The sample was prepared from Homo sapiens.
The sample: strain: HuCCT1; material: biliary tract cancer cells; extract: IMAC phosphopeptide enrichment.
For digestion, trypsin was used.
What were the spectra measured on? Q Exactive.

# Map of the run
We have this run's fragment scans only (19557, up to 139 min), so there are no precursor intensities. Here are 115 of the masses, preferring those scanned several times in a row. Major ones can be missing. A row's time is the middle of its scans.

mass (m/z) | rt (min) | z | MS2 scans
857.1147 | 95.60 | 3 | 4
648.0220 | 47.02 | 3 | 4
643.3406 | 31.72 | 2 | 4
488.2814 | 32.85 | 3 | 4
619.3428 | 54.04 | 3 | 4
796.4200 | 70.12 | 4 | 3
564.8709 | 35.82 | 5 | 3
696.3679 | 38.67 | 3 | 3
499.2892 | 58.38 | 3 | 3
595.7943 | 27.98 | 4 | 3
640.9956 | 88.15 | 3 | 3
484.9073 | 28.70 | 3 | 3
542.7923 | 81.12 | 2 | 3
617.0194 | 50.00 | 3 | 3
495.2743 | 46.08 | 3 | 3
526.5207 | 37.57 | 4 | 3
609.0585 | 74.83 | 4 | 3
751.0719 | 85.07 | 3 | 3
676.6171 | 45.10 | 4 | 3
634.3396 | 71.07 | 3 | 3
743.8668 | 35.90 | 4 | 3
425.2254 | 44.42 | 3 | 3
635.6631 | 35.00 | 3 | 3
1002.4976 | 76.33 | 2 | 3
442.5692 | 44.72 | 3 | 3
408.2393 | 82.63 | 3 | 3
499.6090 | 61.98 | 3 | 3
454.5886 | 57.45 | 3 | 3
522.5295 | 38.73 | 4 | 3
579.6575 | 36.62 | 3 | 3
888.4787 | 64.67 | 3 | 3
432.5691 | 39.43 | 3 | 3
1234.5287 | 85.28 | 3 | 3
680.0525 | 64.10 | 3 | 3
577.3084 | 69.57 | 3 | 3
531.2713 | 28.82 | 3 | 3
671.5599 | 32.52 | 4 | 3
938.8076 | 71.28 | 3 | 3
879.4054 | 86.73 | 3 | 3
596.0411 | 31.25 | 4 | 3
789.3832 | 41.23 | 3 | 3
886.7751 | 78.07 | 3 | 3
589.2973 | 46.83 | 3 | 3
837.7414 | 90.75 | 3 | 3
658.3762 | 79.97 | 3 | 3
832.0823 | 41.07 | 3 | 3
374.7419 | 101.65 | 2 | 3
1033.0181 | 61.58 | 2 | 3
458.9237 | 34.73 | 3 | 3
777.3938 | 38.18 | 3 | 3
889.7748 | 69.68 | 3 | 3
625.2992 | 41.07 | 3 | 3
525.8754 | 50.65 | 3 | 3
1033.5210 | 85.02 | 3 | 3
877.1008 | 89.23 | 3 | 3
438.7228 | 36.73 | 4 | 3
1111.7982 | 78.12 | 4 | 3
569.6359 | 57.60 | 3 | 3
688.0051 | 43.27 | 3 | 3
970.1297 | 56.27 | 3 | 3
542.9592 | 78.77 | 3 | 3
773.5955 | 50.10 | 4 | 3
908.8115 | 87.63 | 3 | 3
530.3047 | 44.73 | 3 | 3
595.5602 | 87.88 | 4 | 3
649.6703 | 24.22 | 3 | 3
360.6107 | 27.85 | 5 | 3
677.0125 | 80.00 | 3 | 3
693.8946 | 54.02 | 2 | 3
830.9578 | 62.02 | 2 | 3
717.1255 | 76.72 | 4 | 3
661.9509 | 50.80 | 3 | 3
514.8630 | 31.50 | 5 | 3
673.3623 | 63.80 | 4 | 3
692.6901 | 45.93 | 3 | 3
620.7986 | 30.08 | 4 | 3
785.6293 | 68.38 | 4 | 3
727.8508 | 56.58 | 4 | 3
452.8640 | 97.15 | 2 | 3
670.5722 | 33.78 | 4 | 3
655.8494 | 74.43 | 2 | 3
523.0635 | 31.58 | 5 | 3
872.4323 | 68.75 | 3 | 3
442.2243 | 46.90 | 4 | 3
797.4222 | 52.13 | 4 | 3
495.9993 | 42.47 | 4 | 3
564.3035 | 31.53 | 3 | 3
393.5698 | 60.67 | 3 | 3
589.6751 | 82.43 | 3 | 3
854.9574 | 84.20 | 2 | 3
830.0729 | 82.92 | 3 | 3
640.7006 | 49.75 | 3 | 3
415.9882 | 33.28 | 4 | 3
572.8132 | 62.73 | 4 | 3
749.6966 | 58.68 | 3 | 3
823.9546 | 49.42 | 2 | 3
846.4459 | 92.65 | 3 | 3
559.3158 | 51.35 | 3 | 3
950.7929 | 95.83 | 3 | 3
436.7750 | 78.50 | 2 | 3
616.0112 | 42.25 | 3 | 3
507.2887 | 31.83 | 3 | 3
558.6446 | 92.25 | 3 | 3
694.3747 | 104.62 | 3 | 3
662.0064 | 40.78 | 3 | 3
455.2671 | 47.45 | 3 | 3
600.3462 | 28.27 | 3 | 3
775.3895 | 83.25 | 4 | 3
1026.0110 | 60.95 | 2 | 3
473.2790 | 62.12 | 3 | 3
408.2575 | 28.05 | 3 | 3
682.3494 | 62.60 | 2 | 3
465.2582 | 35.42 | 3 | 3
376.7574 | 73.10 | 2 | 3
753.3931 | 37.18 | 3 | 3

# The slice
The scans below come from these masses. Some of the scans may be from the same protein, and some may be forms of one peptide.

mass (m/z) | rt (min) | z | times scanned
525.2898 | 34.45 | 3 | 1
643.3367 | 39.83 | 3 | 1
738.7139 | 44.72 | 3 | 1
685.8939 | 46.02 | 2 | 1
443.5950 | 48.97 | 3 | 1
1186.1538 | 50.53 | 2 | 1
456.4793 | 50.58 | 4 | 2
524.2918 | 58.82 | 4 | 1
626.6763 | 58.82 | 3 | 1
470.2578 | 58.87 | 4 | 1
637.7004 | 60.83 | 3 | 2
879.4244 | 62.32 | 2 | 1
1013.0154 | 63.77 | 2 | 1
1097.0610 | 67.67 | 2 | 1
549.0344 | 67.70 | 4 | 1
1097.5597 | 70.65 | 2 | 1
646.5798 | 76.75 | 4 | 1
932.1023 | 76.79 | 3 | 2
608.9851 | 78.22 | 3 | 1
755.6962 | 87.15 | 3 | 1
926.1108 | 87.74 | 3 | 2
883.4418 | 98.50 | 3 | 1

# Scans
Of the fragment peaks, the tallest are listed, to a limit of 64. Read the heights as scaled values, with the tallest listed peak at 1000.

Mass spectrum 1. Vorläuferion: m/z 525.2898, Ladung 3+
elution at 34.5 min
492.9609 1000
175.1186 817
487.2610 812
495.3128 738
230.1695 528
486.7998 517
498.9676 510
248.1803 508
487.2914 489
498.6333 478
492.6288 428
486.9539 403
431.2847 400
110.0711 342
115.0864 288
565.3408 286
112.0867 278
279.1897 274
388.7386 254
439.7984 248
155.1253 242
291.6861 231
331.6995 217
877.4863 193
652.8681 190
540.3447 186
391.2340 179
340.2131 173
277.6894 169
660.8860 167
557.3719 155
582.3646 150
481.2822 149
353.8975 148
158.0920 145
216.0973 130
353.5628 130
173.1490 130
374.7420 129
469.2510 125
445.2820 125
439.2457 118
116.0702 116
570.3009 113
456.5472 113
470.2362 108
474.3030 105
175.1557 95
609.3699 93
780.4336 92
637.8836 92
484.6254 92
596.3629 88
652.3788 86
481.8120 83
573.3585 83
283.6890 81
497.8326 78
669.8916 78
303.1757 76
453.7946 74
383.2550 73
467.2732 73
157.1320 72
Peptide: [TMT6plex]-RGRPPLT[Phospho]PSQR
Assignment confidence: near certain
Source protein: Histone-lysine N-methyltransferase 2B (KMT2B, Q9UMN6)
Assigned peaks:
ion	m/z
imm R-NH3	112.0867
y1-NH3	158.0920
y1	175.1186
intact tag	230.1695
b3-NH3^2	291.6861
y2	303.1757
b4-NH3^2	340.2131
b5-NH3^2	388.7386
y8-H3PO4^2	439.2457
b6-NH3^2	445.2820
b6^2	453.7946
y4-H2O	469.2510
y4-NH3	470.2362
y4	487.2610
prec-H3PO4^3	492.6288
b7-H3PO4^2	495.3128
y5-H3PO4	570.3009
b3-NH3	582.3646
y7-H3PO4	780.4336
y8-H3PO4	877.4863

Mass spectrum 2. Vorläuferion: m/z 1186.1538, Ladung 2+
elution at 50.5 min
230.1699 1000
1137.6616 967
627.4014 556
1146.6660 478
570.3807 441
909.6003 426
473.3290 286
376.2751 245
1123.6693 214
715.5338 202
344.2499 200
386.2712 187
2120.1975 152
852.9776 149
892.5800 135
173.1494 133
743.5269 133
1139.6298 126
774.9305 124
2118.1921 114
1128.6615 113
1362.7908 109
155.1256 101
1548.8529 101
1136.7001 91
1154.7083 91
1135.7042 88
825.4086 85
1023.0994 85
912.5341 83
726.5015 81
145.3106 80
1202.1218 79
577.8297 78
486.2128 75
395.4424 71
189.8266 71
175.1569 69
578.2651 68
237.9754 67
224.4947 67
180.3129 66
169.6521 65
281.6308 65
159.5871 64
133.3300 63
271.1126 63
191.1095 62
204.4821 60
Peptide: [TMT6plex]-RK[TMT6plex]PS[Phospho]PEPEGEVGPPK[TMT6plex]
Assignment confidence: near certain
Source protein: Interferon regulatory factor 2-binding protein 2 (IRF2BP2, Q7Z5L9)
Assigned peaks:
ion	m/z
intact tag	230.1699
y1	376.2751
b1	386.2712
y2	473.3290
y3	570.3807
y4	627.4014
a2	715.5338
b2-NH3	726.5015
b2	743.5269
b4-H3PO4	909.6003
y7	912.5341
b6-H3PO4	1135.7042
b6-H3PO4 iso1	1136.7001

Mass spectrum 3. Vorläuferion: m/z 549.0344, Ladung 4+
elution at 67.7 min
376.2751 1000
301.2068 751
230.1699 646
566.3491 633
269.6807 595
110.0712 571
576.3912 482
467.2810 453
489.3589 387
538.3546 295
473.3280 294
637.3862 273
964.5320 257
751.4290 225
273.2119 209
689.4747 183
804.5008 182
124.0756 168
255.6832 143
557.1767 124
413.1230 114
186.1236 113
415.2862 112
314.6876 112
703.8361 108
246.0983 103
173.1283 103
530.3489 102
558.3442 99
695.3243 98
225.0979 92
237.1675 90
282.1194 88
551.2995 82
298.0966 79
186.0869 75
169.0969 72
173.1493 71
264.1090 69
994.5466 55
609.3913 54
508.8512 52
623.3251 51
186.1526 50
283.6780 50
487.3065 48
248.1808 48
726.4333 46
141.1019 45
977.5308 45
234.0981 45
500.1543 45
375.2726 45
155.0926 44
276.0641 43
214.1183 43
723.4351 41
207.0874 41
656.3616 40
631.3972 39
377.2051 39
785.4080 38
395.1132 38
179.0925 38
Peptide: [TMT6plex]-APS[Phospho]VANVGSHC[Carbamidomethyl]DLSLK[TMT6plex]
Assignment confidence: near certain
Source protein: Filamin-A (FLNA, P21333)
Assigned peaks:
ion	m/z
imm H	110.0712
int AN	186.0869
int NV-CO	186.1236
int SH-H2O	207.0874
int NV	214.1183
int SH	225.0979
intact tag	230.1699
int GSH-H2O	264.1090
a1	273.2119
int C[Carbamidomethyl]D	276.0641
int GSH	282.1194
int HC[Carbamidomethyl]	298.0966
b1	301.2068
y1	376.2751
int HC[Carbamidomethyl]D	413.1230
b3-H3PO4	467.2810
y2	489.3589
int SHC[Carbamidomethyl]D	500.1543
y7^2	551.2995
b4-H3PO4	566.3491
y3	576.3912
y9^2	623.3251
b5-H3PO4	637.3862
y4	689.4747
b12-H3PO4^2	703.8361
b6-H3PO4	751.4290
y5	804.5008
y6	964.5320
b9-H3PO4	994.5466

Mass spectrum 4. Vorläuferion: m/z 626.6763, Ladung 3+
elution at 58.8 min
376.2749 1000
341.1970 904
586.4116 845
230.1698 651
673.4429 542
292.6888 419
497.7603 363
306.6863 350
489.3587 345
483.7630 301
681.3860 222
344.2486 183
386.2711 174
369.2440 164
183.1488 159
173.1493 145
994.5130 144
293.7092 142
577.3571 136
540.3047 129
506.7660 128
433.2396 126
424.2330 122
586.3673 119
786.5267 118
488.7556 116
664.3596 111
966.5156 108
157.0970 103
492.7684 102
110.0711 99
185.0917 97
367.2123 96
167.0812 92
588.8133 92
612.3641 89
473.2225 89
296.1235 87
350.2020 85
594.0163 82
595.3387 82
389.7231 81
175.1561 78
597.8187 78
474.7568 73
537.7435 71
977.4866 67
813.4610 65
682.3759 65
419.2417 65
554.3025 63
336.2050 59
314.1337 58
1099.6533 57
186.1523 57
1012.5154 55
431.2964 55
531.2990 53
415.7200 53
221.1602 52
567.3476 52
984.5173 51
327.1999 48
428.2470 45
Peptide: [TMT6plex]-RPES[Phospho]PSEISPIK[TMT6plex]
Assignment confidence: near certain
Source protein: Wings apart-like protein homolog (WAPL, Q7Z5K2)
Assigned peaks:
ion	m/z
int PS-CO	157.0970
int PS-H2O	167.0812
int PS	185.0917
intact tag	230.1698
y3^2	293.7092
int PSE-H2O	296.1235
b3^2	306.6863
int PSE	314.1337
b4-H3PO4^2	341.1970
y1	376.2749
b1	386.2711
b5-H3PO4^2	389.7231
b6-H3PO4^2	433.2396
b6-H2O^2	473.2225
y2	489.3587
b7-H3PO4^2	497.7603
b7-H2O^2	537.7435
b8-H3PO4^2	554.3025
y3	586.4116
prec-H3PO4^3	594.0163
b3-NH3	595.3387
b9-H3PO4^2	597.8187
b3	612.3641
y4	673.4429
b4-H3PO4	681.3860
y5	786.5267
b7-H3PO4	994.5130
y8	1099.6533

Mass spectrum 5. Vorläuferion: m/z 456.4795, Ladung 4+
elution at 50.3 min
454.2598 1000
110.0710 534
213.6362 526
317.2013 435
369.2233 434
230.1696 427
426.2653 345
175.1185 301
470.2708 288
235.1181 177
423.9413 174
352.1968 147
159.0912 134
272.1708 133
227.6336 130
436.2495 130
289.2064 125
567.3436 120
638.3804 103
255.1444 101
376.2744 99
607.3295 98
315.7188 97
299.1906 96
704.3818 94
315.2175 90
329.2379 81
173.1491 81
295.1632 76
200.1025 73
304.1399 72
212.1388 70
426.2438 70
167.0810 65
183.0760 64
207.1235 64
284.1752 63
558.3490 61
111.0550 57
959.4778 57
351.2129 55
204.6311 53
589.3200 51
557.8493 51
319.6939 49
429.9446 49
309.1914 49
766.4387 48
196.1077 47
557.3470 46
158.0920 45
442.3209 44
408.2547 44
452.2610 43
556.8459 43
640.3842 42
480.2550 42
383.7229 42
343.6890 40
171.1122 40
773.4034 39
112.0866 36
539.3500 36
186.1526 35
Peptide: [TMT6plex]-SHIAQWS[Phospho]PHTPPR
Assignment confidence: near certain
Source protein: Interleukin-6 receptor subunit beta (IL6ST, P40189)
Assigned peaks:
ion	m/z
imm H	110.0710
imm R-NH3	112.0866
y1-NH3	158.0920
imm W	159.0912
y1	175.1185
int AQ	200.1025
int PH-CO	207.1235
b2^2	227.6336
intact tag	230.1696
int PH	235.1181
y2-NH3	255.1444
y2	272.1708
b3^2	284.1752
a1	289.2064
y5-H2O^2	295.1632
b1	317.2013
b4^2	319.6939
y6-H2O^2	343.6890
y3-H2O	351.2129
y3-NH3	352.1968
y3	369.2233
b5^2	383.7229
a2	426.2653
b2-H2O	436.2495
y4-H2O	452.2610
b2	454.2598
y4	470.2708
a3	539.3500
b3	567.3436
y5-H2O	589.3200
y5	607.3295
b4	638.3804
y6	704.3818
b5	766.4387
y7-H3PO4	773.4034
y8-H3PO4	959.4778

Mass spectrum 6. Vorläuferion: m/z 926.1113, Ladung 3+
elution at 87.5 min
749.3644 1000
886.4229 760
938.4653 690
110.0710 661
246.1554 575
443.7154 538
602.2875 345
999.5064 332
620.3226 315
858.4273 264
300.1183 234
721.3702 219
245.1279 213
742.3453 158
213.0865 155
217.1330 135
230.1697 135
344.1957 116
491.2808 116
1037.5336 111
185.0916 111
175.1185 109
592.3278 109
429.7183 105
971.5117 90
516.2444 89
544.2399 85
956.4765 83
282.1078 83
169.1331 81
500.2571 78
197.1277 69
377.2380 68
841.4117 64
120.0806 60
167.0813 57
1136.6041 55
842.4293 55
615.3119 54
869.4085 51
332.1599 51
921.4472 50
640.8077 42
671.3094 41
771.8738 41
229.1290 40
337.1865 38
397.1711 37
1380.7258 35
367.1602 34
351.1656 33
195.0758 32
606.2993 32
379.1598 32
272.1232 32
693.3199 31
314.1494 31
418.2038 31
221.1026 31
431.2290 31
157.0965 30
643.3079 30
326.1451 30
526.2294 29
Peptide: [TMT6plex]-FNEEHIPDSPFVVPVAS[Phospho]PSGDAR
Assignment confidence: near certain
Source protein: Filamin-A (FLNA, P21333)
Assigned peaks:
ion	m/z
imm H	110.0710
imm F	120.0806
int SP-CO	157.0965
int SP-H2O	167.0813
int VP-CO	169.1331
y1	175.1185
int SP	185.0916
int VP	197.1277
int PD	213.0865
int PF-CO	217.1330
y2-NH3	229.1290
intact tag	230.1697
int PF	245.1279
y2	246.1554
int PDS-H2O	282.1078
int PDS	300.1183
int SPF-H2O	314.1494
int SPF	332.1599
int PFV	344.1957
b1	377.2380
int PDSP	397.1711
y4	418.2038
int SPFV	431.2290
b5^2	443.7154
b2	491.2808
b6^2	500.2571
int PDSPF	544.2399
a3	592.3278
y6	602.2875
b8^2	606.2993
b3	620.3226
b9-H2O^2	640.8077
int PDSPFV	643.3079
y7-H3PO4	671.3094
a4	721.3702
y8-H3PO4	742.3453
b4	749.3644
b11^2	771.8738
y9-H3PO4	841.4117
a5	858.4273
b5	886.4229
y10-H3PO4	938.4653
a6	971.5117
b6	999.5064
y11-H3PO4	1037.5336
y12-H3PO4	1136.6041
y14-H3PO4	1380.7258

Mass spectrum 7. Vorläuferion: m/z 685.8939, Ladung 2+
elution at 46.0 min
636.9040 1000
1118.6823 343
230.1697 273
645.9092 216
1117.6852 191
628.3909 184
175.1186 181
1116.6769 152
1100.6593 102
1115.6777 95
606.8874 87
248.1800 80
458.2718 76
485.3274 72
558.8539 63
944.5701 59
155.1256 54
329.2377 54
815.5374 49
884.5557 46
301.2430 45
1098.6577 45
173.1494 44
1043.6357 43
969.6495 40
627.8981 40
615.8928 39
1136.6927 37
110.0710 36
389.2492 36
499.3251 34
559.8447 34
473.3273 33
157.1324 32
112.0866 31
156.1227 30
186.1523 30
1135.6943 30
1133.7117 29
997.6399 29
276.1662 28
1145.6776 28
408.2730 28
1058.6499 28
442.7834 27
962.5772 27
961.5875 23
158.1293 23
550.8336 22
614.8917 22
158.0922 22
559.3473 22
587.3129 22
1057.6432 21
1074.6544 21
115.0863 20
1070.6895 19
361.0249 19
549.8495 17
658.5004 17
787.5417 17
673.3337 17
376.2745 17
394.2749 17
Peptide: [TMT6plex]-VK[TMT6plex]ES[Phospho]ITR
Assignment confidence: near certain
Source protein: Filamin-A (FLNA, P21333) (or a close relative)
Assigned peaks:
ion	m/z
imm R-NH3	112.0866
y1-NH3	158.0922
y1	175.1186
intact tag	230.1697
y2	276.1662
a1	301.2430
b1	329.2377
y3	389.2492
b4-H3PO4^2	442.7834
y4-H3PO4	458.2718
b5-H3PO4^2	499.3251
b6-H3PO4^2	549.8495
y5-H3PO4	587.3129
prec-H3PO4^2	636.9040
a2	658.5004
a3	787.5417
b3	815.5374
b4-H3PO4	884.5557
y6-H3PO4	944.5701
b5-H3PO4	997.6399

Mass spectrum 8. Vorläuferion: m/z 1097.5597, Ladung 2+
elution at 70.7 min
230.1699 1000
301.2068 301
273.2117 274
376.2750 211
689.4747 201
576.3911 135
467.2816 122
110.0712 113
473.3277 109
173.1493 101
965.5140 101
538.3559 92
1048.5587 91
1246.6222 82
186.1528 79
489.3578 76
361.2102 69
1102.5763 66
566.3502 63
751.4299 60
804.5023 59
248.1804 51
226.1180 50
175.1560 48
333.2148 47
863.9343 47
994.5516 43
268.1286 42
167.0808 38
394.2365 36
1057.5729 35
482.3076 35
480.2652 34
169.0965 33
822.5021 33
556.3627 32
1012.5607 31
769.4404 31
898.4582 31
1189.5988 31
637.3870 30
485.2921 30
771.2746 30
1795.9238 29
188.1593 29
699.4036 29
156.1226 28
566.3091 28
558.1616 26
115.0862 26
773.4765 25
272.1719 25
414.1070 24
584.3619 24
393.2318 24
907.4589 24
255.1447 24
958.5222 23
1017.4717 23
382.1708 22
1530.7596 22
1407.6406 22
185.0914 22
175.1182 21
Peptide: [TMT6plex]-APSVANVGS[Phospho]HC[Carbamidomethyl]DLSLK[TMT6plex] selected as M+1
Assignment confidence: very likely
Lower-ranked matches: [TMT6plex]-APS[Phospho]VANVGSHC[Carbamidomethyl]DLSLK[TMT6plex] selected as M+1 (long shot)
These differ only in where the modification sits.
Source protein: Filamin-A (FLNA, P21333)
Assigned peaks for the leading candidate:
ion	m/z
imm H	110.0712
intact tag	230.1699
a1	273.2117
b1	301.2068
y1	376.2750
b3-H2O	467.2816
b3	485.2921
y2	489.3578
a4	556.3627
b10-H3PO4^2	566.3091
b4-H2O	566.3502
y3	576.3911
b4	584.3619
b5-H2O	637.3870
y4	689.4747
b6-H2O	751.4299
b6	769.4404
y5	804.5023
b9-H3PO4	994.5516
y10-NH3	1407.6406

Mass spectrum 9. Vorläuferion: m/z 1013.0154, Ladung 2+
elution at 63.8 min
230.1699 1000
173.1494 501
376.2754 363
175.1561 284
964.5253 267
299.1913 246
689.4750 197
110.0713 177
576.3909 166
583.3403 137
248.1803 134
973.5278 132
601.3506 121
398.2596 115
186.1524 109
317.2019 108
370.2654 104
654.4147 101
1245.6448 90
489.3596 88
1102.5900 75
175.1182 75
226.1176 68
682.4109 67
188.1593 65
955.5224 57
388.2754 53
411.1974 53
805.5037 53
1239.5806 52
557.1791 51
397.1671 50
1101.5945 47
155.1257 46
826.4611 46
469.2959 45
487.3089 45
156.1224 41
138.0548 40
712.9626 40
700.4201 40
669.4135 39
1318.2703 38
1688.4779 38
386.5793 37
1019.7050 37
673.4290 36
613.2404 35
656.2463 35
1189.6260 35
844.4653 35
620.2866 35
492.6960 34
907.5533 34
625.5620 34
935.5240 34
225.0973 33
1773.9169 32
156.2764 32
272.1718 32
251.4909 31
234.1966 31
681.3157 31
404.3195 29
Against scan 3, the neutral mass is about 168.09 Da lighter. Recurring here: that scan's y1, y2, y3, y4 and y6.
Peptide: [TMT6plex]-S[Phospho]VANVGSHC[Carbamidomethyl]DLSLK[TMT6plex]
Assignment confidence: near certain
Source protein: Filamin-A (FLNA, P21333)
Assigned peaks:
ion	m/z
imm H	110.0713
intact tag	230.1699
y1	376.2754
b1	397.1671
b2-H3PO4	398.2596
b3-H3PO4	469.2959
y2	489.3596
y3	576.3909
b4-H3PO4	583.3403
b4	681.3157
b5-H3PO4	682.4109
y4	689.4750
b7-H3PO4	826.4611
y6	964.5253
y7	1101.5945
y9	1245.6448

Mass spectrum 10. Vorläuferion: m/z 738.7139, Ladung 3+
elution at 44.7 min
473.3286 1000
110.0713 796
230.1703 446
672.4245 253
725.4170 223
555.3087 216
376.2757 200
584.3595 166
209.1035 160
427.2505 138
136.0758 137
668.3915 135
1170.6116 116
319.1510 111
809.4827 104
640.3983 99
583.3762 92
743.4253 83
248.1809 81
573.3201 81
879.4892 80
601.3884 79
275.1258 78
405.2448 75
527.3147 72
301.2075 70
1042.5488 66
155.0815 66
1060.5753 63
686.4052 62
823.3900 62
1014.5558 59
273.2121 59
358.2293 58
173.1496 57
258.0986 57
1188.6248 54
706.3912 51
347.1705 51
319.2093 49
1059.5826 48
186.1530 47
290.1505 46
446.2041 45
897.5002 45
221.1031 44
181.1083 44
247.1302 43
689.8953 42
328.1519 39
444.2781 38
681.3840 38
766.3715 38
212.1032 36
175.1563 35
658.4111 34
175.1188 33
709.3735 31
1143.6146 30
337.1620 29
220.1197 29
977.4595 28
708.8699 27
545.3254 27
Peptide: [TMT6plex]-AGS[Phospho]QLGPGYQHHAQPK[TMT6plex]
Assignment confidence: near certain
Source protein: Kinesin-like protein KIF23 (KIF23, Q02241)
Assigned peaks:
ion	m/z
imm H	110.0713
imm Y	136.0758
int GP	155.0815
int HA-CO	181.1083
int HA	209.1035
int GPG	212.1032
intact tag	230.1703
int HH-CO	247.1302
a1	273.2121
int HH	275.1258
b1	301.2075
int HAQ	337.1620
b2	358.2293
y1	376.2757
y5^2	405.2448
b3-H3PO4	427.2505
int PGYQ	446.2041
y2	473.3286
b4-H3PO4	555.3087
y3-H2O	583.3762
y3-NH3	584.3595
y3	601.3884
b5-H3PO4	668.3915
y4	672.4245
b6-H3PO4	725.4170
b5	766.3715
y5	809.4827
b6	823.3900
b8-H3PO4	879.4892
b8	977.4595
b9-H3PO4	1042.5488
b10-H3PO4	1170.6116

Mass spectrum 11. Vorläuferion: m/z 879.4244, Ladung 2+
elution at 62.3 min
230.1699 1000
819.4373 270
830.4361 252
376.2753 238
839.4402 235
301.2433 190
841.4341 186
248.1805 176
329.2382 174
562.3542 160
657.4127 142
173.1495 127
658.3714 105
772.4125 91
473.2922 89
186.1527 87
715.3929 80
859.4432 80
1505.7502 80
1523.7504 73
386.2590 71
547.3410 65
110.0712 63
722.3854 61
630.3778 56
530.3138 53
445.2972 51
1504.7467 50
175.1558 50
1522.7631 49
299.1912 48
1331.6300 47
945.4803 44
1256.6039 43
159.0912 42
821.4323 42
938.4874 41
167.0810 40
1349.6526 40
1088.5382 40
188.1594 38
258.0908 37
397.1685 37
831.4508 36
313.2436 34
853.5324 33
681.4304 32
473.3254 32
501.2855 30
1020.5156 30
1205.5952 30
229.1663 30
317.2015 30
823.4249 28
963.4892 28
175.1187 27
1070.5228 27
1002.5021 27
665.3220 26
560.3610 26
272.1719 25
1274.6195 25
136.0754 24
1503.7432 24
Peptide: [TMT6plex]-VGSGQGGS[Phospho]PC[Carbamidomethyl]WK[TMT6plex]
Assignment confidence: near certain
Source protein: Histone-lysine N-methyltransferase 2B (KMT2B, Q9UMN6)
Assigned peaks:
ion	m/z
imm W	159.0912
intact tag	230.1699
int PC[Carbamidomethyl]	258.0908
a1	301.2433
b1	329.2382
y1	376.2753
b2	386.2590
a3	445.2972
b3	473.2922
b4	530.3138
y2	562.3542
a5	630.3778
b5	658.3714
b6	715.3929
y3	722.3854
b7	772.4125
y4	819.4373
prec-H3PO4^2	830.4361
b8-H3PO4	841.4341
b9-H3PO4	938.4874
y6-H3PO4	945.4803
y7-H3PO4	1002.5021
y10-H3PO4	1274.6195
y11-H3PO4	1331.6300

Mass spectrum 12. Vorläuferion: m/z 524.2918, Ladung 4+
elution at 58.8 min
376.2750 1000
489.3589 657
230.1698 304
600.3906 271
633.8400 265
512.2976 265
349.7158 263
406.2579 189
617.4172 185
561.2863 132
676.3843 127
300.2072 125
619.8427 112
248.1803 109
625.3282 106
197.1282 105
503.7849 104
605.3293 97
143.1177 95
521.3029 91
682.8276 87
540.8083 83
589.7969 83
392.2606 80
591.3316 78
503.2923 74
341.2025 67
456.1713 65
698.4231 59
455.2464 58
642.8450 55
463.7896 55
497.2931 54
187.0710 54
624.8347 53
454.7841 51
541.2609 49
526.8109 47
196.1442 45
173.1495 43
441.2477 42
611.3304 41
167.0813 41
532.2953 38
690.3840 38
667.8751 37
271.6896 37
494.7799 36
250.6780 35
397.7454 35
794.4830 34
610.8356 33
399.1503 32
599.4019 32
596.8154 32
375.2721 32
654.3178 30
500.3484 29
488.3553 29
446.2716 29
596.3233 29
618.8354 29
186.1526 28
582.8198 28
Peptide: [TMT6plex]-RRSS[Phospho]LPN[Deamidated]GEGLQLK[TMT6plex]
Assignment confidence: very likely
Source protein: Protein phosphatase 1H (PPM1H, Q9ULR3)
Assigned peaks:
ion	m/z
int GE	187.0710
intact tag	230.1698
b2^2	271.6896
b4-H3PO4^2	349.7158
y1	376.2750
int PN[Deamidated]GE	399.1503
b5-H3PO4^2	406.2579
b6-H3PO4^2	454.7841
b5^2	455.2464
int PN[Deamidated]GEG	456.1713
y2	489.3589
b7-H3PO4^2	512.2976
b8-H3PO4^2	540.8083
b7^2	561.2863
b8^2	589.7969
y3-NH3	600.3906
b9-H3PO4^2	605.3293
y3	617.4172
b10-H3PO4^2	633.8400
b9^2	654.3178
b10^2	682.8276
b11-H3PO4^2	690.3840
b4-H3PO4	698.4231

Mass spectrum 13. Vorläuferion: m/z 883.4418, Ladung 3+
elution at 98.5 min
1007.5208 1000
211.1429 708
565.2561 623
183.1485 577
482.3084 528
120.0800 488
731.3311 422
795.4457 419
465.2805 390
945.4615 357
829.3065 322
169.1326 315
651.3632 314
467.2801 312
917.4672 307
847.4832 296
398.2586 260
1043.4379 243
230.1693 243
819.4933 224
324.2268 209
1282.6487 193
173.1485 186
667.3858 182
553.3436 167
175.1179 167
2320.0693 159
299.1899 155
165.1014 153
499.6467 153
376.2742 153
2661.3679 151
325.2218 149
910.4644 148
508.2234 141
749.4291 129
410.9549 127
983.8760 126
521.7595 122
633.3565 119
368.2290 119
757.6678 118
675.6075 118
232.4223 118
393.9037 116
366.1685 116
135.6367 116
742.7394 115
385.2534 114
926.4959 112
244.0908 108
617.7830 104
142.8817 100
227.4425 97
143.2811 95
Peptide: [TMT6plex]-S[Phospho]VS[Phospho]PSPVPLLFQPDQNAPPIR
Assignment confidence: near certain
Source protein: a variant or close relative of Kinesin-like protein KIF23 (KIF23, Q02241)
Assigned peaks:
ion	m/z
imm F	120.0800
y1	175.1179
int PL-CO	183.1485
int PL	211.1429
intact tag	230.1693
int DQ	244.0908
int PLL	324.2268
y3-NH3	368.2290
y3	385.2534
b2-H3PO4	398.2586
y4-NH3	465.2805
y4	482.3084
y5	553.3436
b3-H3PO4	565.2561
y6	667.3858
y7	795.4457
b5-H2O	829.3065
y8	910.4644
b7-H3PO4	945.4615
y9	1007.5208
b7	1043.4379
y11	1282.6487

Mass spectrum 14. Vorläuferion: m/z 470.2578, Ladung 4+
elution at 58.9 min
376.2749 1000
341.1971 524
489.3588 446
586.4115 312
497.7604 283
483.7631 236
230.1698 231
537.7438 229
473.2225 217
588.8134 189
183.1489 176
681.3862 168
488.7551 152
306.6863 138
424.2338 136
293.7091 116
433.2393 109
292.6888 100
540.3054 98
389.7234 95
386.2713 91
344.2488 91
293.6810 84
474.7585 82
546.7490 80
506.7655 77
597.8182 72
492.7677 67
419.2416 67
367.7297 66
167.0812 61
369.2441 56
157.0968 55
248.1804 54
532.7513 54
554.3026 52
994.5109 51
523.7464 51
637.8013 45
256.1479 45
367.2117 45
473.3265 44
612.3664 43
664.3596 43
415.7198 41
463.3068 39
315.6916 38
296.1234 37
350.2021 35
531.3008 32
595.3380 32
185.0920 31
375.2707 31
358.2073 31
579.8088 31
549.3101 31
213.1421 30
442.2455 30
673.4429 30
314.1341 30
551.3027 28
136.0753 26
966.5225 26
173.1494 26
Same neutral mass as scan 4, at another charge and at about the same time. The peaks in common include that scan's b1, b3, b3^2, y1, y2, y3, y3^2 and y4.
Peptide: [TMT6plex]-RPES[Phospho]PSEISPIK[TMT6plex]
Assignment confidence: near certain
Source protein: Wings apart-like protein homolog (WAPL, Q7Z5K2)
Assigned peaks:
ion	m/z
int PS-CO	157.0968
int PS-H2O	167.0812
int PS	185.0920
intact tag	230.1698
y3^2	293.7091
int PSE-H2O	296.1234
b3^2	306.6863
int PSE	314.1341
b4-H3PO4^2	341.1971
y1	376.2749
b1	386.2713
b5-H3PO4^2	389.7234
b6-H3PO4^2	433.2393
b6-H2O^2	473.2225
y2	489.3588
b7-H3PO4^2	497.7604
b7-H2O^2	537.7438
b7^2	546.7490
b8-H3PO4^2	554.3026
y3	586.4115
b3-NH3	595.3380
b9-H3PO4^2	597.8182
b3	612.3664
b9-H2O^2	637.8013
y4	673.4429
b4-H3PO4	681.3862
b7-H3PO4	994.5109

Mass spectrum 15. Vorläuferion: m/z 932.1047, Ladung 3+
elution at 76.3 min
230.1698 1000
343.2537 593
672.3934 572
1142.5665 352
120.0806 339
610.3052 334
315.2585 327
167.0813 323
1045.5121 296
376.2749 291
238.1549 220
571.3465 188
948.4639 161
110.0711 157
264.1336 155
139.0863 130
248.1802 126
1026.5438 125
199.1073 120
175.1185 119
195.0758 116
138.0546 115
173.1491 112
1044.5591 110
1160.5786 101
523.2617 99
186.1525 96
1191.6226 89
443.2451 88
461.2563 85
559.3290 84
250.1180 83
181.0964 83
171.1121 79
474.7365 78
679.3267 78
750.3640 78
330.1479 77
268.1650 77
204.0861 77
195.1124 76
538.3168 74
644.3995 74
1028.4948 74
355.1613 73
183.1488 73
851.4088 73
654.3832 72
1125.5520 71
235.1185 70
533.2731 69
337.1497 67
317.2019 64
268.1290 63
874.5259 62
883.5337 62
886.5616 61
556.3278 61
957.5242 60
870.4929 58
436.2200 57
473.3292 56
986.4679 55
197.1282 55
Peptide: [TMT6plex]-IPMTPTSSFVS[Phospho]PPPPTAS[Phospho]PHSNR
Assignment confidence: near certain
Source protein: Interferon regulatory factor 2-binding protein 2 (IRF2BP2, Q7Z5L9)
Assigned peaks:
ion	m/z
imm H	110.0711
imm F	120.0806
int TP-CO	171.1121
y1	175.1185
int TP-H2O	181.0964
int PP	195.1124
int TP	199.1073
intact tag	230.1698
int PH	235.1185
a1	315.2585
int PMT	330.1479
b1	343.2537
y9-H3PO4^2	474.7365
y10-H3PO4^2	523.2617
b3	571.3465
y5	610.3052
a4	644.3995
b4-H2O	654.3832
b4	672.3934
y6-H3PO4	679.3267
y7-H3PO4	750.3640
y8-H3PO4	851.4088
b6	870.4929
y9-H3PO4	948.4639
b7	957.5242
b8-H2O	1026.5438
b8	1044.5591
y10-H3PO4	1045.5121
y11-H3PO4	1142.5665
b9	1191.6226

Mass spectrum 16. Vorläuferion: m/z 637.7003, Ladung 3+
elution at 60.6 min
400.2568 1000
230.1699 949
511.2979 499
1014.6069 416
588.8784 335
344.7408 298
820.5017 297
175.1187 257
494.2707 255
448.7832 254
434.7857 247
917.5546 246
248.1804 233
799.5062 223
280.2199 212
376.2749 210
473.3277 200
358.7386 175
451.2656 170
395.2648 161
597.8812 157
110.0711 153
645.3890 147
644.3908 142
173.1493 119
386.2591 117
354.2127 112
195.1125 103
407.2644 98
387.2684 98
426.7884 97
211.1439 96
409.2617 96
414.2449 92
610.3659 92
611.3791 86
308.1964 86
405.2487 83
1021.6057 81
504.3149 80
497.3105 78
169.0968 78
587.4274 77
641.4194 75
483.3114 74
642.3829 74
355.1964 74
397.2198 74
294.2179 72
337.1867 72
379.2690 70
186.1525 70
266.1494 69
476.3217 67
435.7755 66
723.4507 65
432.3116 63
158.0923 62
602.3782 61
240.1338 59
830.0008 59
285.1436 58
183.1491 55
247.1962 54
Peptide: [TMT6plex]-K[TMT6plex]ET[Phospho]PPPLVPPAAR
Assignment confidence: near certain
Source protein: Methylosome protein WDR77 (WDR77, Q9BQA1)
Assigned peaks:
ion	m/z
y1-NH3	158.0923
int PA	169.0968
y1	175.1187
int PL-CO	183.1491
int PP	195.1125
int PL	211.1439
intact tag	230.1699
int PAA	240.1338
int PPA	266.1494
b1^2	294.2179
int PPL	308.1964
int PPAA	337.1867
b2^2	358.7386
y4-NH3	397.2198
b3-H3PO4^2	400.2568
int PPPL	405.2487
int PPLV	407.2644
y4	414.2449
b4-H3PO4^2	448.7832
y5-NH3	494.2707
b5-H3PO4^2	497.3105
int PPPLV	504.3149
y5	511.2979
b1	587.4274
b7-H3PO4^2	602.3782
y6	610.3659
y7	723.4507
b3-H3PO4	799.5062
y8	820.5017
y9	917.5546
y10	1014.6069

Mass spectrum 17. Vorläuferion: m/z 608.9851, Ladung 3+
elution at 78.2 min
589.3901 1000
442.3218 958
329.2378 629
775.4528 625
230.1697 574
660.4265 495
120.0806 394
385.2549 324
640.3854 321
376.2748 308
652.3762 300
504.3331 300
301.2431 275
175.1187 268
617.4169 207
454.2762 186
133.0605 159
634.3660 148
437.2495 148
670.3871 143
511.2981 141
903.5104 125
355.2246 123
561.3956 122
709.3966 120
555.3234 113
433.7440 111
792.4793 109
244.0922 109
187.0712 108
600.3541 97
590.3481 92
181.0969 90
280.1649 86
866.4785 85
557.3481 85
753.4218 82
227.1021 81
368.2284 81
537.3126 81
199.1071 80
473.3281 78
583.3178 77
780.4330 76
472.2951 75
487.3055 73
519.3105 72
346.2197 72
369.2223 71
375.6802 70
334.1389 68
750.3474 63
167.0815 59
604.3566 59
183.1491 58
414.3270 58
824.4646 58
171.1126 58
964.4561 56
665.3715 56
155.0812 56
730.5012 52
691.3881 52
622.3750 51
Peptide: [TMT6plex]-VLFADQATPTS[Phospho]PIR
Assignment confidence: very likely
Lower-ranked matches: [TMT6plex]-VLFADQAT[Phospho]PTSPIR (long shot); [TMT6plex]-VLFADQATPT[Phospho]SPIR (long shot)
These differ only in where the modification sits.
Source protein: Filamin-A (FLNA, P21333)
Assigned peaks for the leading candidate:
ion	m/z
imm F	120.0806
int TP-CO	171.1126
y1	175.1187
int TP-H2O	181.0969
int AD	187.0712
int TP	199.1071
intact tag	230.1697
int DQ	244.0922
a1	301.2431
b1	329.2378
int FAD	334.1389
y3-NH3	368.2284
y6^2	375.6802
y3	385.2549
a2	414.3270
b2	442.3218
y4-H3PO4	454.2762
y5-H3PO4	555.3234
a3	561.3956
b3	589.3901
y6-H3PO4	652.3762
b4	660.4265
y6	750.3474
y7-H3PO4	753.4218
b5	775.4528
y8-H3PO4	824.4646
b6	903.5104

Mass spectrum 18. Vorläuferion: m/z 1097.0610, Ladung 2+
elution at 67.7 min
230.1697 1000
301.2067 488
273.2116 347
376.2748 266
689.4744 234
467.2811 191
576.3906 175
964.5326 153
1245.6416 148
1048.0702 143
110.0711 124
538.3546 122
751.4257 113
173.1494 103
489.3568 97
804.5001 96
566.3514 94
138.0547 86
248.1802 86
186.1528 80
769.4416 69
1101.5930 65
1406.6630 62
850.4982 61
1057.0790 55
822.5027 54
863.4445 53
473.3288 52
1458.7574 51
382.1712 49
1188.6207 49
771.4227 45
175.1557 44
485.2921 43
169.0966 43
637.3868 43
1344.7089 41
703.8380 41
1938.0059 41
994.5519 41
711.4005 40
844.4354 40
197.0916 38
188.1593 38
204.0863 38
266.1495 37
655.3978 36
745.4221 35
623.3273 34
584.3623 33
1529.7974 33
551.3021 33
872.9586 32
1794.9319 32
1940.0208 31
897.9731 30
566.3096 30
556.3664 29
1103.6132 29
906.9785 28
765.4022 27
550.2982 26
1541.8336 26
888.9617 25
The same neutral mass as scan 3, at another charge and at about the same time. Shared peaks include scan 3's b1, y1, y2, y3, y4, y5, y6 and y9^2.
Peptide: [TMT6plex]-APS[Phospho]VANVGSHC[Carbamidomethyl]DLSLK[TMT6plex]
Assignment confidence: near certain
Source protein: Filamin-A (FLNA, P21333)
Assigned peaks:
ion	m/z
imm H	110.0711
intact tag	230.1697
a1	273.2116
b1	301.2067
y1	376.2748
b3-H3PO4	467.2811
y2	489.3568
b10-H3PO4^2	566.3096
b4-H3PO4	566.3514
y3	576.3906
y9^2	623.3273
b5-H3PO4	637.3868
y4	689.4744
b12-H3PO4^2	703.8380
b6-H3PO4	751.4257
y12^2	765.4022
y5	804.5001
b7-H3PO4	850.4982
y15-H3PO4^2	897.9731
y6	964.5326
b9-H3PO4	994.5519
prec-H3PO4^2	1048.0702
y7	1101.5930
y8	1188.6207
y9	1245.6416
y10	1344.7089
b12-H3PO4	1406.6630
y11	1458.7574
y12	1529.7974
y15-H3PO4	1794.9319

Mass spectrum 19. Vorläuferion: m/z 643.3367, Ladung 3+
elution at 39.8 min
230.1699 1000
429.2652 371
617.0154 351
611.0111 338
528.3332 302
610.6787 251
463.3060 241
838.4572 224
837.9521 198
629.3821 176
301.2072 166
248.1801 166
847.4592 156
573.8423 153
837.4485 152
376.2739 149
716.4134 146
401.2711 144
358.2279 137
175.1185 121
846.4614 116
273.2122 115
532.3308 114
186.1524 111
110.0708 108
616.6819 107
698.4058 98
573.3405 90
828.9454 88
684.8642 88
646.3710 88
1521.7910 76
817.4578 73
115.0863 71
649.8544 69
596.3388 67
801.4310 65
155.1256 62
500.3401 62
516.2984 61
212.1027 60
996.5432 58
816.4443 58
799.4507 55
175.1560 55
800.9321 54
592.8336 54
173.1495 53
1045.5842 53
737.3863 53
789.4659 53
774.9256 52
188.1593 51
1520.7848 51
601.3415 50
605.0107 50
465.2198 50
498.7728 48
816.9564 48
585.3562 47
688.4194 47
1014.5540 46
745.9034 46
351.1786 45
Peptide: [TMT6plex]-AGAVTSTPNRNS[Phospho]SK[TMT6plex]
Assignment confidence: very likely
Source protein: Protein phosphatase 1H (PPM1H, Q9ULR3)
Assigned peaks:
ion	m/z
intact tag	230.1699
a1	273.2122
b1	301.2072
b2	358.2279
y1	376.2739
a3	401.2711
b3	429.2652
y2	463.3060
a4	500.3401
b4	528.3332
y3-H3PO4	532.3308
b10^2	592.8336
prec-H3PO4^3	610.6787
prec-H3PO4^3 iso1	611.0111
b5	629.3821
y4-H3PO4	646.3710
b11^2	649.8544
a6	688.4194
b6-H2O	698.4058
b6	716.4134
a7	789.4659
b7-H2O	799.4507
b7	817.4578

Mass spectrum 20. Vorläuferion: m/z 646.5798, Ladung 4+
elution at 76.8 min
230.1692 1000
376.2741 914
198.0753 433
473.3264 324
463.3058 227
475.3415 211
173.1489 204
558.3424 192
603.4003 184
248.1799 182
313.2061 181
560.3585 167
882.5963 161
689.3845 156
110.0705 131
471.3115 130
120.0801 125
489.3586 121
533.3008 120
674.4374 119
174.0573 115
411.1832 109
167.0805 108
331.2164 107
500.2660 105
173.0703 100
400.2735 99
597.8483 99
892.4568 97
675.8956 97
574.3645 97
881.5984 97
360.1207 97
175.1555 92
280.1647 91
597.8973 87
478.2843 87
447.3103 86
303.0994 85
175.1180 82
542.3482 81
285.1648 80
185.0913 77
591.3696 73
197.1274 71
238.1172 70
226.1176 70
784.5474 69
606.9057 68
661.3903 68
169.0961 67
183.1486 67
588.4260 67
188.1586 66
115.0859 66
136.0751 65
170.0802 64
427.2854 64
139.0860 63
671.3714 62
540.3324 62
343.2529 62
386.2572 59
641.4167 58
Peptide: [TMT6plex]-VAASMPLS[Phospho]PGGQM[Oxidation]EEVAGAVK[TMT6plex]
Assignment confidence: very likely
Source protein: Histone-lysine N-methyltransferase 2B (KMT2B, Q9UMN6)
Assigned peaks:
ion	m/z
intact tag	230.1692
y1	376.2741
b2	400.2735
b3	471.3115
y2	475.3415
b4-H2O	540.3324
b4	558.3424
y4	603.4003
a5	661.3903
b5-H2O	671.3714
y5	674.4374
b5	689.3845

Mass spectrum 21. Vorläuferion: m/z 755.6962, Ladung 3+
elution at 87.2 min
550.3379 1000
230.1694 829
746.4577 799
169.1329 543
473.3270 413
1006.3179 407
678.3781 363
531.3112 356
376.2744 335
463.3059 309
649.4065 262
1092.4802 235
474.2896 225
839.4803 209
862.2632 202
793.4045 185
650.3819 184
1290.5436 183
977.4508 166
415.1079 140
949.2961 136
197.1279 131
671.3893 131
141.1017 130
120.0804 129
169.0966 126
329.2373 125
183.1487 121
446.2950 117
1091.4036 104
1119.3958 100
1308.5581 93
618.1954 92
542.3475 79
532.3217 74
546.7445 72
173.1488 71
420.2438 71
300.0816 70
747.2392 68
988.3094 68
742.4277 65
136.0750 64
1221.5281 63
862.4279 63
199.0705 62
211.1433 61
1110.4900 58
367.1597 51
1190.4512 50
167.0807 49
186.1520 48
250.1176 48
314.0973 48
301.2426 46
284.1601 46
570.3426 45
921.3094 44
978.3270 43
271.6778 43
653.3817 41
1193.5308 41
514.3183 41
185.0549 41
Peptide: [TMT6plex]-PFGFDS[Phospho]DDESLPVSSK[TMT6plex]
Assignment confidence: near certain
Source protein: Wings apart-like protein homolog (WAPL, Q7Z5K2)
Assigned peaks:
ion	m/z
imm F	120.0804
int PV-CO	169.1329
int LP-CO	183.1487
int PV	197.1279
int LP	211.1433
intact tag	230.1694
int PVS	284.1601
y1	376.2744
a2	446.2950
y2	463.3059
b2	474.2896
b3	531.3112
y3-H2O	532.3217
y3	550.3379
y4	649.4065
a4	650.3819
b4	678.3781
y5	746.4577
b5	793.4045
b6-H3PO4	862.4279
b7-H3PO4	977.4508
b8-H3PO4	1092.4802
b8	1190.4512
b9-H3PO4	1221.5281
b10-H3PO4	1308.5581

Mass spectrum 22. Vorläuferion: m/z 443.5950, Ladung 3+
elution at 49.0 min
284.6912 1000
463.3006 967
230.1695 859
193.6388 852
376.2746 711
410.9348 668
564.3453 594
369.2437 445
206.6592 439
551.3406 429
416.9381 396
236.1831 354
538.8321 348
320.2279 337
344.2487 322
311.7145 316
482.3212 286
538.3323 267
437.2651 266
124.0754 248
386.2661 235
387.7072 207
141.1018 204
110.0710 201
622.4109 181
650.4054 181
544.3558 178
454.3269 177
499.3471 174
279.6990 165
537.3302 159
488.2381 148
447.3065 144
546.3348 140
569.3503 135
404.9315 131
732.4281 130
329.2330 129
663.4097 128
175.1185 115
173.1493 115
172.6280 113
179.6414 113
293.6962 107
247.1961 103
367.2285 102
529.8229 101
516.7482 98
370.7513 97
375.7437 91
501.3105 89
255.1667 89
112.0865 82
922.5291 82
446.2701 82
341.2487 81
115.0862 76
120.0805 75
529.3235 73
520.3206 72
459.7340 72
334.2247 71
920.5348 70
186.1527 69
Peptide: [TMT6plex]-RLS[Phospho]VTSK[TMT6plex]
Assignment confidence: near certain
Source protein: TGF-beta-activated kinase 1 and MAP3K7-binding protein 3 (TAB3, Q8N5C8) (or a close relative)
Assigned peaks:
ion	m/z
imm R-NH3	112.0865
b1^2	193.6388
b3-H3PO4^2	284.6912
b4-H3PO4^2	334.2247
y1	376.2746
b1	386.2661
prec-H3PO4^3	410.9348
y2-NH3	446.2701
y2	463.3006
b2-NH3	482.3212
b2	499.3471
y3-H2O	546.3348
y3	564.3453
y4	663.4097
y5-H3PO4	732.4281

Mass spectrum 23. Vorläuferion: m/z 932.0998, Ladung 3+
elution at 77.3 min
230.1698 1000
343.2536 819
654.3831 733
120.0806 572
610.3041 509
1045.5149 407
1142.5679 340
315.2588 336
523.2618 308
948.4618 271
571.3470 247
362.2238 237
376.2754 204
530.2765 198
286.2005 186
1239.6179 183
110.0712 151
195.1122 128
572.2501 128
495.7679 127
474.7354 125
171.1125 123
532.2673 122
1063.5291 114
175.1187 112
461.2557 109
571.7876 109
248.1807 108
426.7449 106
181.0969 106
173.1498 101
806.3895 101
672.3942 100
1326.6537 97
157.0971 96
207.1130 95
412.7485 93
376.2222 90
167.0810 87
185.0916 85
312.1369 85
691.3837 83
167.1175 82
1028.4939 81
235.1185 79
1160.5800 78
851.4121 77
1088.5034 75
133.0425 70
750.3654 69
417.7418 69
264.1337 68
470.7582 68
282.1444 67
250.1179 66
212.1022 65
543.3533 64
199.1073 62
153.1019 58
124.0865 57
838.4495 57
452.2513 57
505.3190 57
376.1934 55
Same precursor as scan 15. A modification may sit on another residue here, which would move the fragments between the two sites. Recurring here: that scan's b1, b3, y1 and y5.
Peptide: [TMT6plex]-IPMT[Phospho]PTSSFVSPPPPTAS[Phospho]PHSNR
Assignment confidence: toss-up
Lower-ranked matches: [TMT6plex]-IPMTPT[Phospho]SSFVSPPPPTAS[Phospho]PHSNR (long shot); [TMT6plex]-IPMTPTS[Phospho]SFVSPPPPTAS[Phospho]PHSNR (long shot)
These differ only in where the modification sits.
Source protein: Interferon regulatory factor 2-binding protein 2 (IRF2BP2, Q7Z5L9)
Assigned peaks for the leading candidate:
ion	m/z
imm H	110.0712
imm F	120.0806
int SP-CO	157.0971
int SP-H2O	167.0810
int PP-CO	167.1175
int PT-CO	171.1125
y1	175.1187
int PT-H2O	181.0969
int SP	185.0916
int PP	195.1122
int PT	199.1073
intact tag	230.1698
int PH	235.1185
int SPP-H2O	264.1337
int SPP	282.1444
a1	315.2588
b1	343.2536
y3	376.1934
y9-H3PO4^2	474.7354
y10-H3PO4^2	523.2618
a3	543.3533
b3	571.3470
y11-H3PO4^2	571.7876
y10^2	572.2501
y5	610.3041
b4-H3PO4	654.3831
y7-H3PO4	750.3654
y8-H3PO4	851.4121
y9-H3PO4	948.4618
y10-H3PO4	1045.5149
y11-H3PO4	1142.5679
y12-H3PO4	1239.6179
y13-H3PO4	1326.6537

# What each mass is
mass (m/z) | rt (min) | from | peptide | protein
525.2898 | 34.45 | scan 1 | [TMT6plex]-RGRPPLT[Phospho]PSQR | KMT2B
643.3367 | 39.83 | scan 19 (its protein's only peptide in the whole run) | [TMT6plex]-AGAVTSTPNRNS[Phospho]SK[TMT6plex] | PPM1H (rests on one peptide)
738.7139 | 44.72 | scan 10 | [TMT6plex]-AGS[Phospho]QLGPGYQHHAQPK[TMT6plex] | KIF23
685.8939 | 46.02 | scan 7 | [TMT6plex]-VK[TMT6plex]ES[Phospho]ITR | FLNA (or a close relative)
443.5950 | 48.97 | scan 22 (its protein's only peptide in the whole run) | [TMT6plex]-RLS[Phospho]VTSK[TMT6plex] | TAB3 (or a close relative) (rests on one peptide)
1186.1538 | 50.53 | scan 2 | [TMT6plex]-RK[TMT6plex]PS[Phospho]PEPEGEVGPPK[TMT6plex] | IRF2BP2
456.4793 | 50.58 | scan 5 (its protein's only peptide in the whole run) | [TMT6plex]-SHIAQWS[Phospho]PHTPPR | IL6ST (rests on one peptide)
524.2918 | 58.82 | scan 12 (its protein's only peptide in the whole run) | [TMT6plex]-RRSS[Phospho]LPN[Deamidated]GEGLQLK[TMT6plex] | PPM1H (rests on one peptide)
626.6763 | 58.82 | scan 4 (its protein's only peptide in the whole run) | [TMT6plex]-RPES[Phospho]PSEISPIK[TMT6plex] | WAPL (rests on one peptide)
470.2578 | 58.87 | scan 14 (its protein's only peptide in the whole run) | [TMT6plex]-RPES[Phospho]PSEISPIK[TMT6plex] | WAPL (rests on one peptide)
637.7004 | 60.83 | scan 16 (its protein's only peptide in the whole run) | [TMT6plex]-K[TMT6plex]ET[Phospho]PPPLVPPAAR | WDR77 (rests on one peptide)
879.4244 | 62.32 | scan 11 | [TMT6plex]-VGSGQGGS[Phospho]PC[Carbamidomethyl]WK[TMT6plex] | KMT2B
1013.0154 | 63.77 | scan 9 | [TMT6plex]-S[Phospho]VANVGSHC[Carbamidomethyl]DLSLK[TMT6plex] | FLNA
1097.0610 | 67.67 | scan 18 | [TMT6plex]-APS[Phospho]VANVGSHC[Carbamidomethyl]DLSLK[TMT6plex] | FLNA
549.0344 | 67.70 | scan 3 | [TMT6plex]-APS[Phospho]VANVGSHC[Carbamidomethyl]DLSLK[TMT6plex] | FLNA
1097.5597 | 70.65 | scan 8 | [TMT6plex]-APSVANVGS[Phospho]HC[Carbamidomethyl]DLSLK[TMT6plex] selected as M+1 (site uncertain) | FLNA
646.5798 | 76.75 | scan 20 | [TMT6plex]-VAASMPLS[Phospho]PGGQM[Oxidation]EEVAGAVK[TMT6plex] | KMT2B
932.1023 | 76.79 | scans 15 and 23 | [TMT6plex]-IPMTPTSSFVS[Phospho]PPPPTAS[Phospho]PHSNR | IRF2BP2
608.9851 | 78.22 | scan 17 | [TMT6plex]-VLFADQATPTS[Phospho]PIR (site uncertain) | FLNA
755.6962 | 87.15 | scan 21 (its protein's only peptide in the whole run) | [TMT6plex]-PFGFDS[Phospho]DDESLPVSSK[TMT6plex] | WAPL (rests on one peptide)
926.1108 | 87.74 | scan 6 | [TMT6plex]-FNEEHIPDSPFVVPVAS[Phospho]PSGDAR | FLNA
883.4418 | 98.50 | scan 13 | [TMT6plex]-S[Phospho]VS[Phospho]PSPVPLLFQPDQNAPPIR | a variant or close relative of KIF23

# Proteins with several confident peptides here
- Scans 1, 11 and 20: 3 peptides of Histone-lysine N-methyltransferase 2B (KMT2B, Q9UMN6). These scans cover residues 344-355, 469-479 and 814-834 of its 2715 residues.
- Scans 2, 15 and 23: 2 peptides of Interferon regulatory factor 2-binding protein 2 (IRF2BP2, Q7Z5L9). These scans cover residues 357-371 and 389-411 of its 587 residues.
- Scans 3, 6, 7, 8, 9, 17 and 18: 5 peptides of Filamin-A (FLNA, P21333). These scans cover residues 850-863, 2140-2146, 2150-2165 and 2311-2333 of its 2647 residues. 1 of the peptides could also come from a close relative.
- Scans 4, 14 and 21: 2 peptides of Wings apart-like protein homolog (WAPL, Q7Z5K2). These scans cover residues 72-87 and 218-229 of its 1190 residues.
- Scans 10 and 13: 2 peptides of Kinesin-like protein KIF23 (KIF23, Q02241) or of its close relatives.
- Scans 12 and 19: 2 peptides of Protein phosphatase 1H (PPM1H, Q9ULR3). These scans cover residues 107-134 of its 514 residues.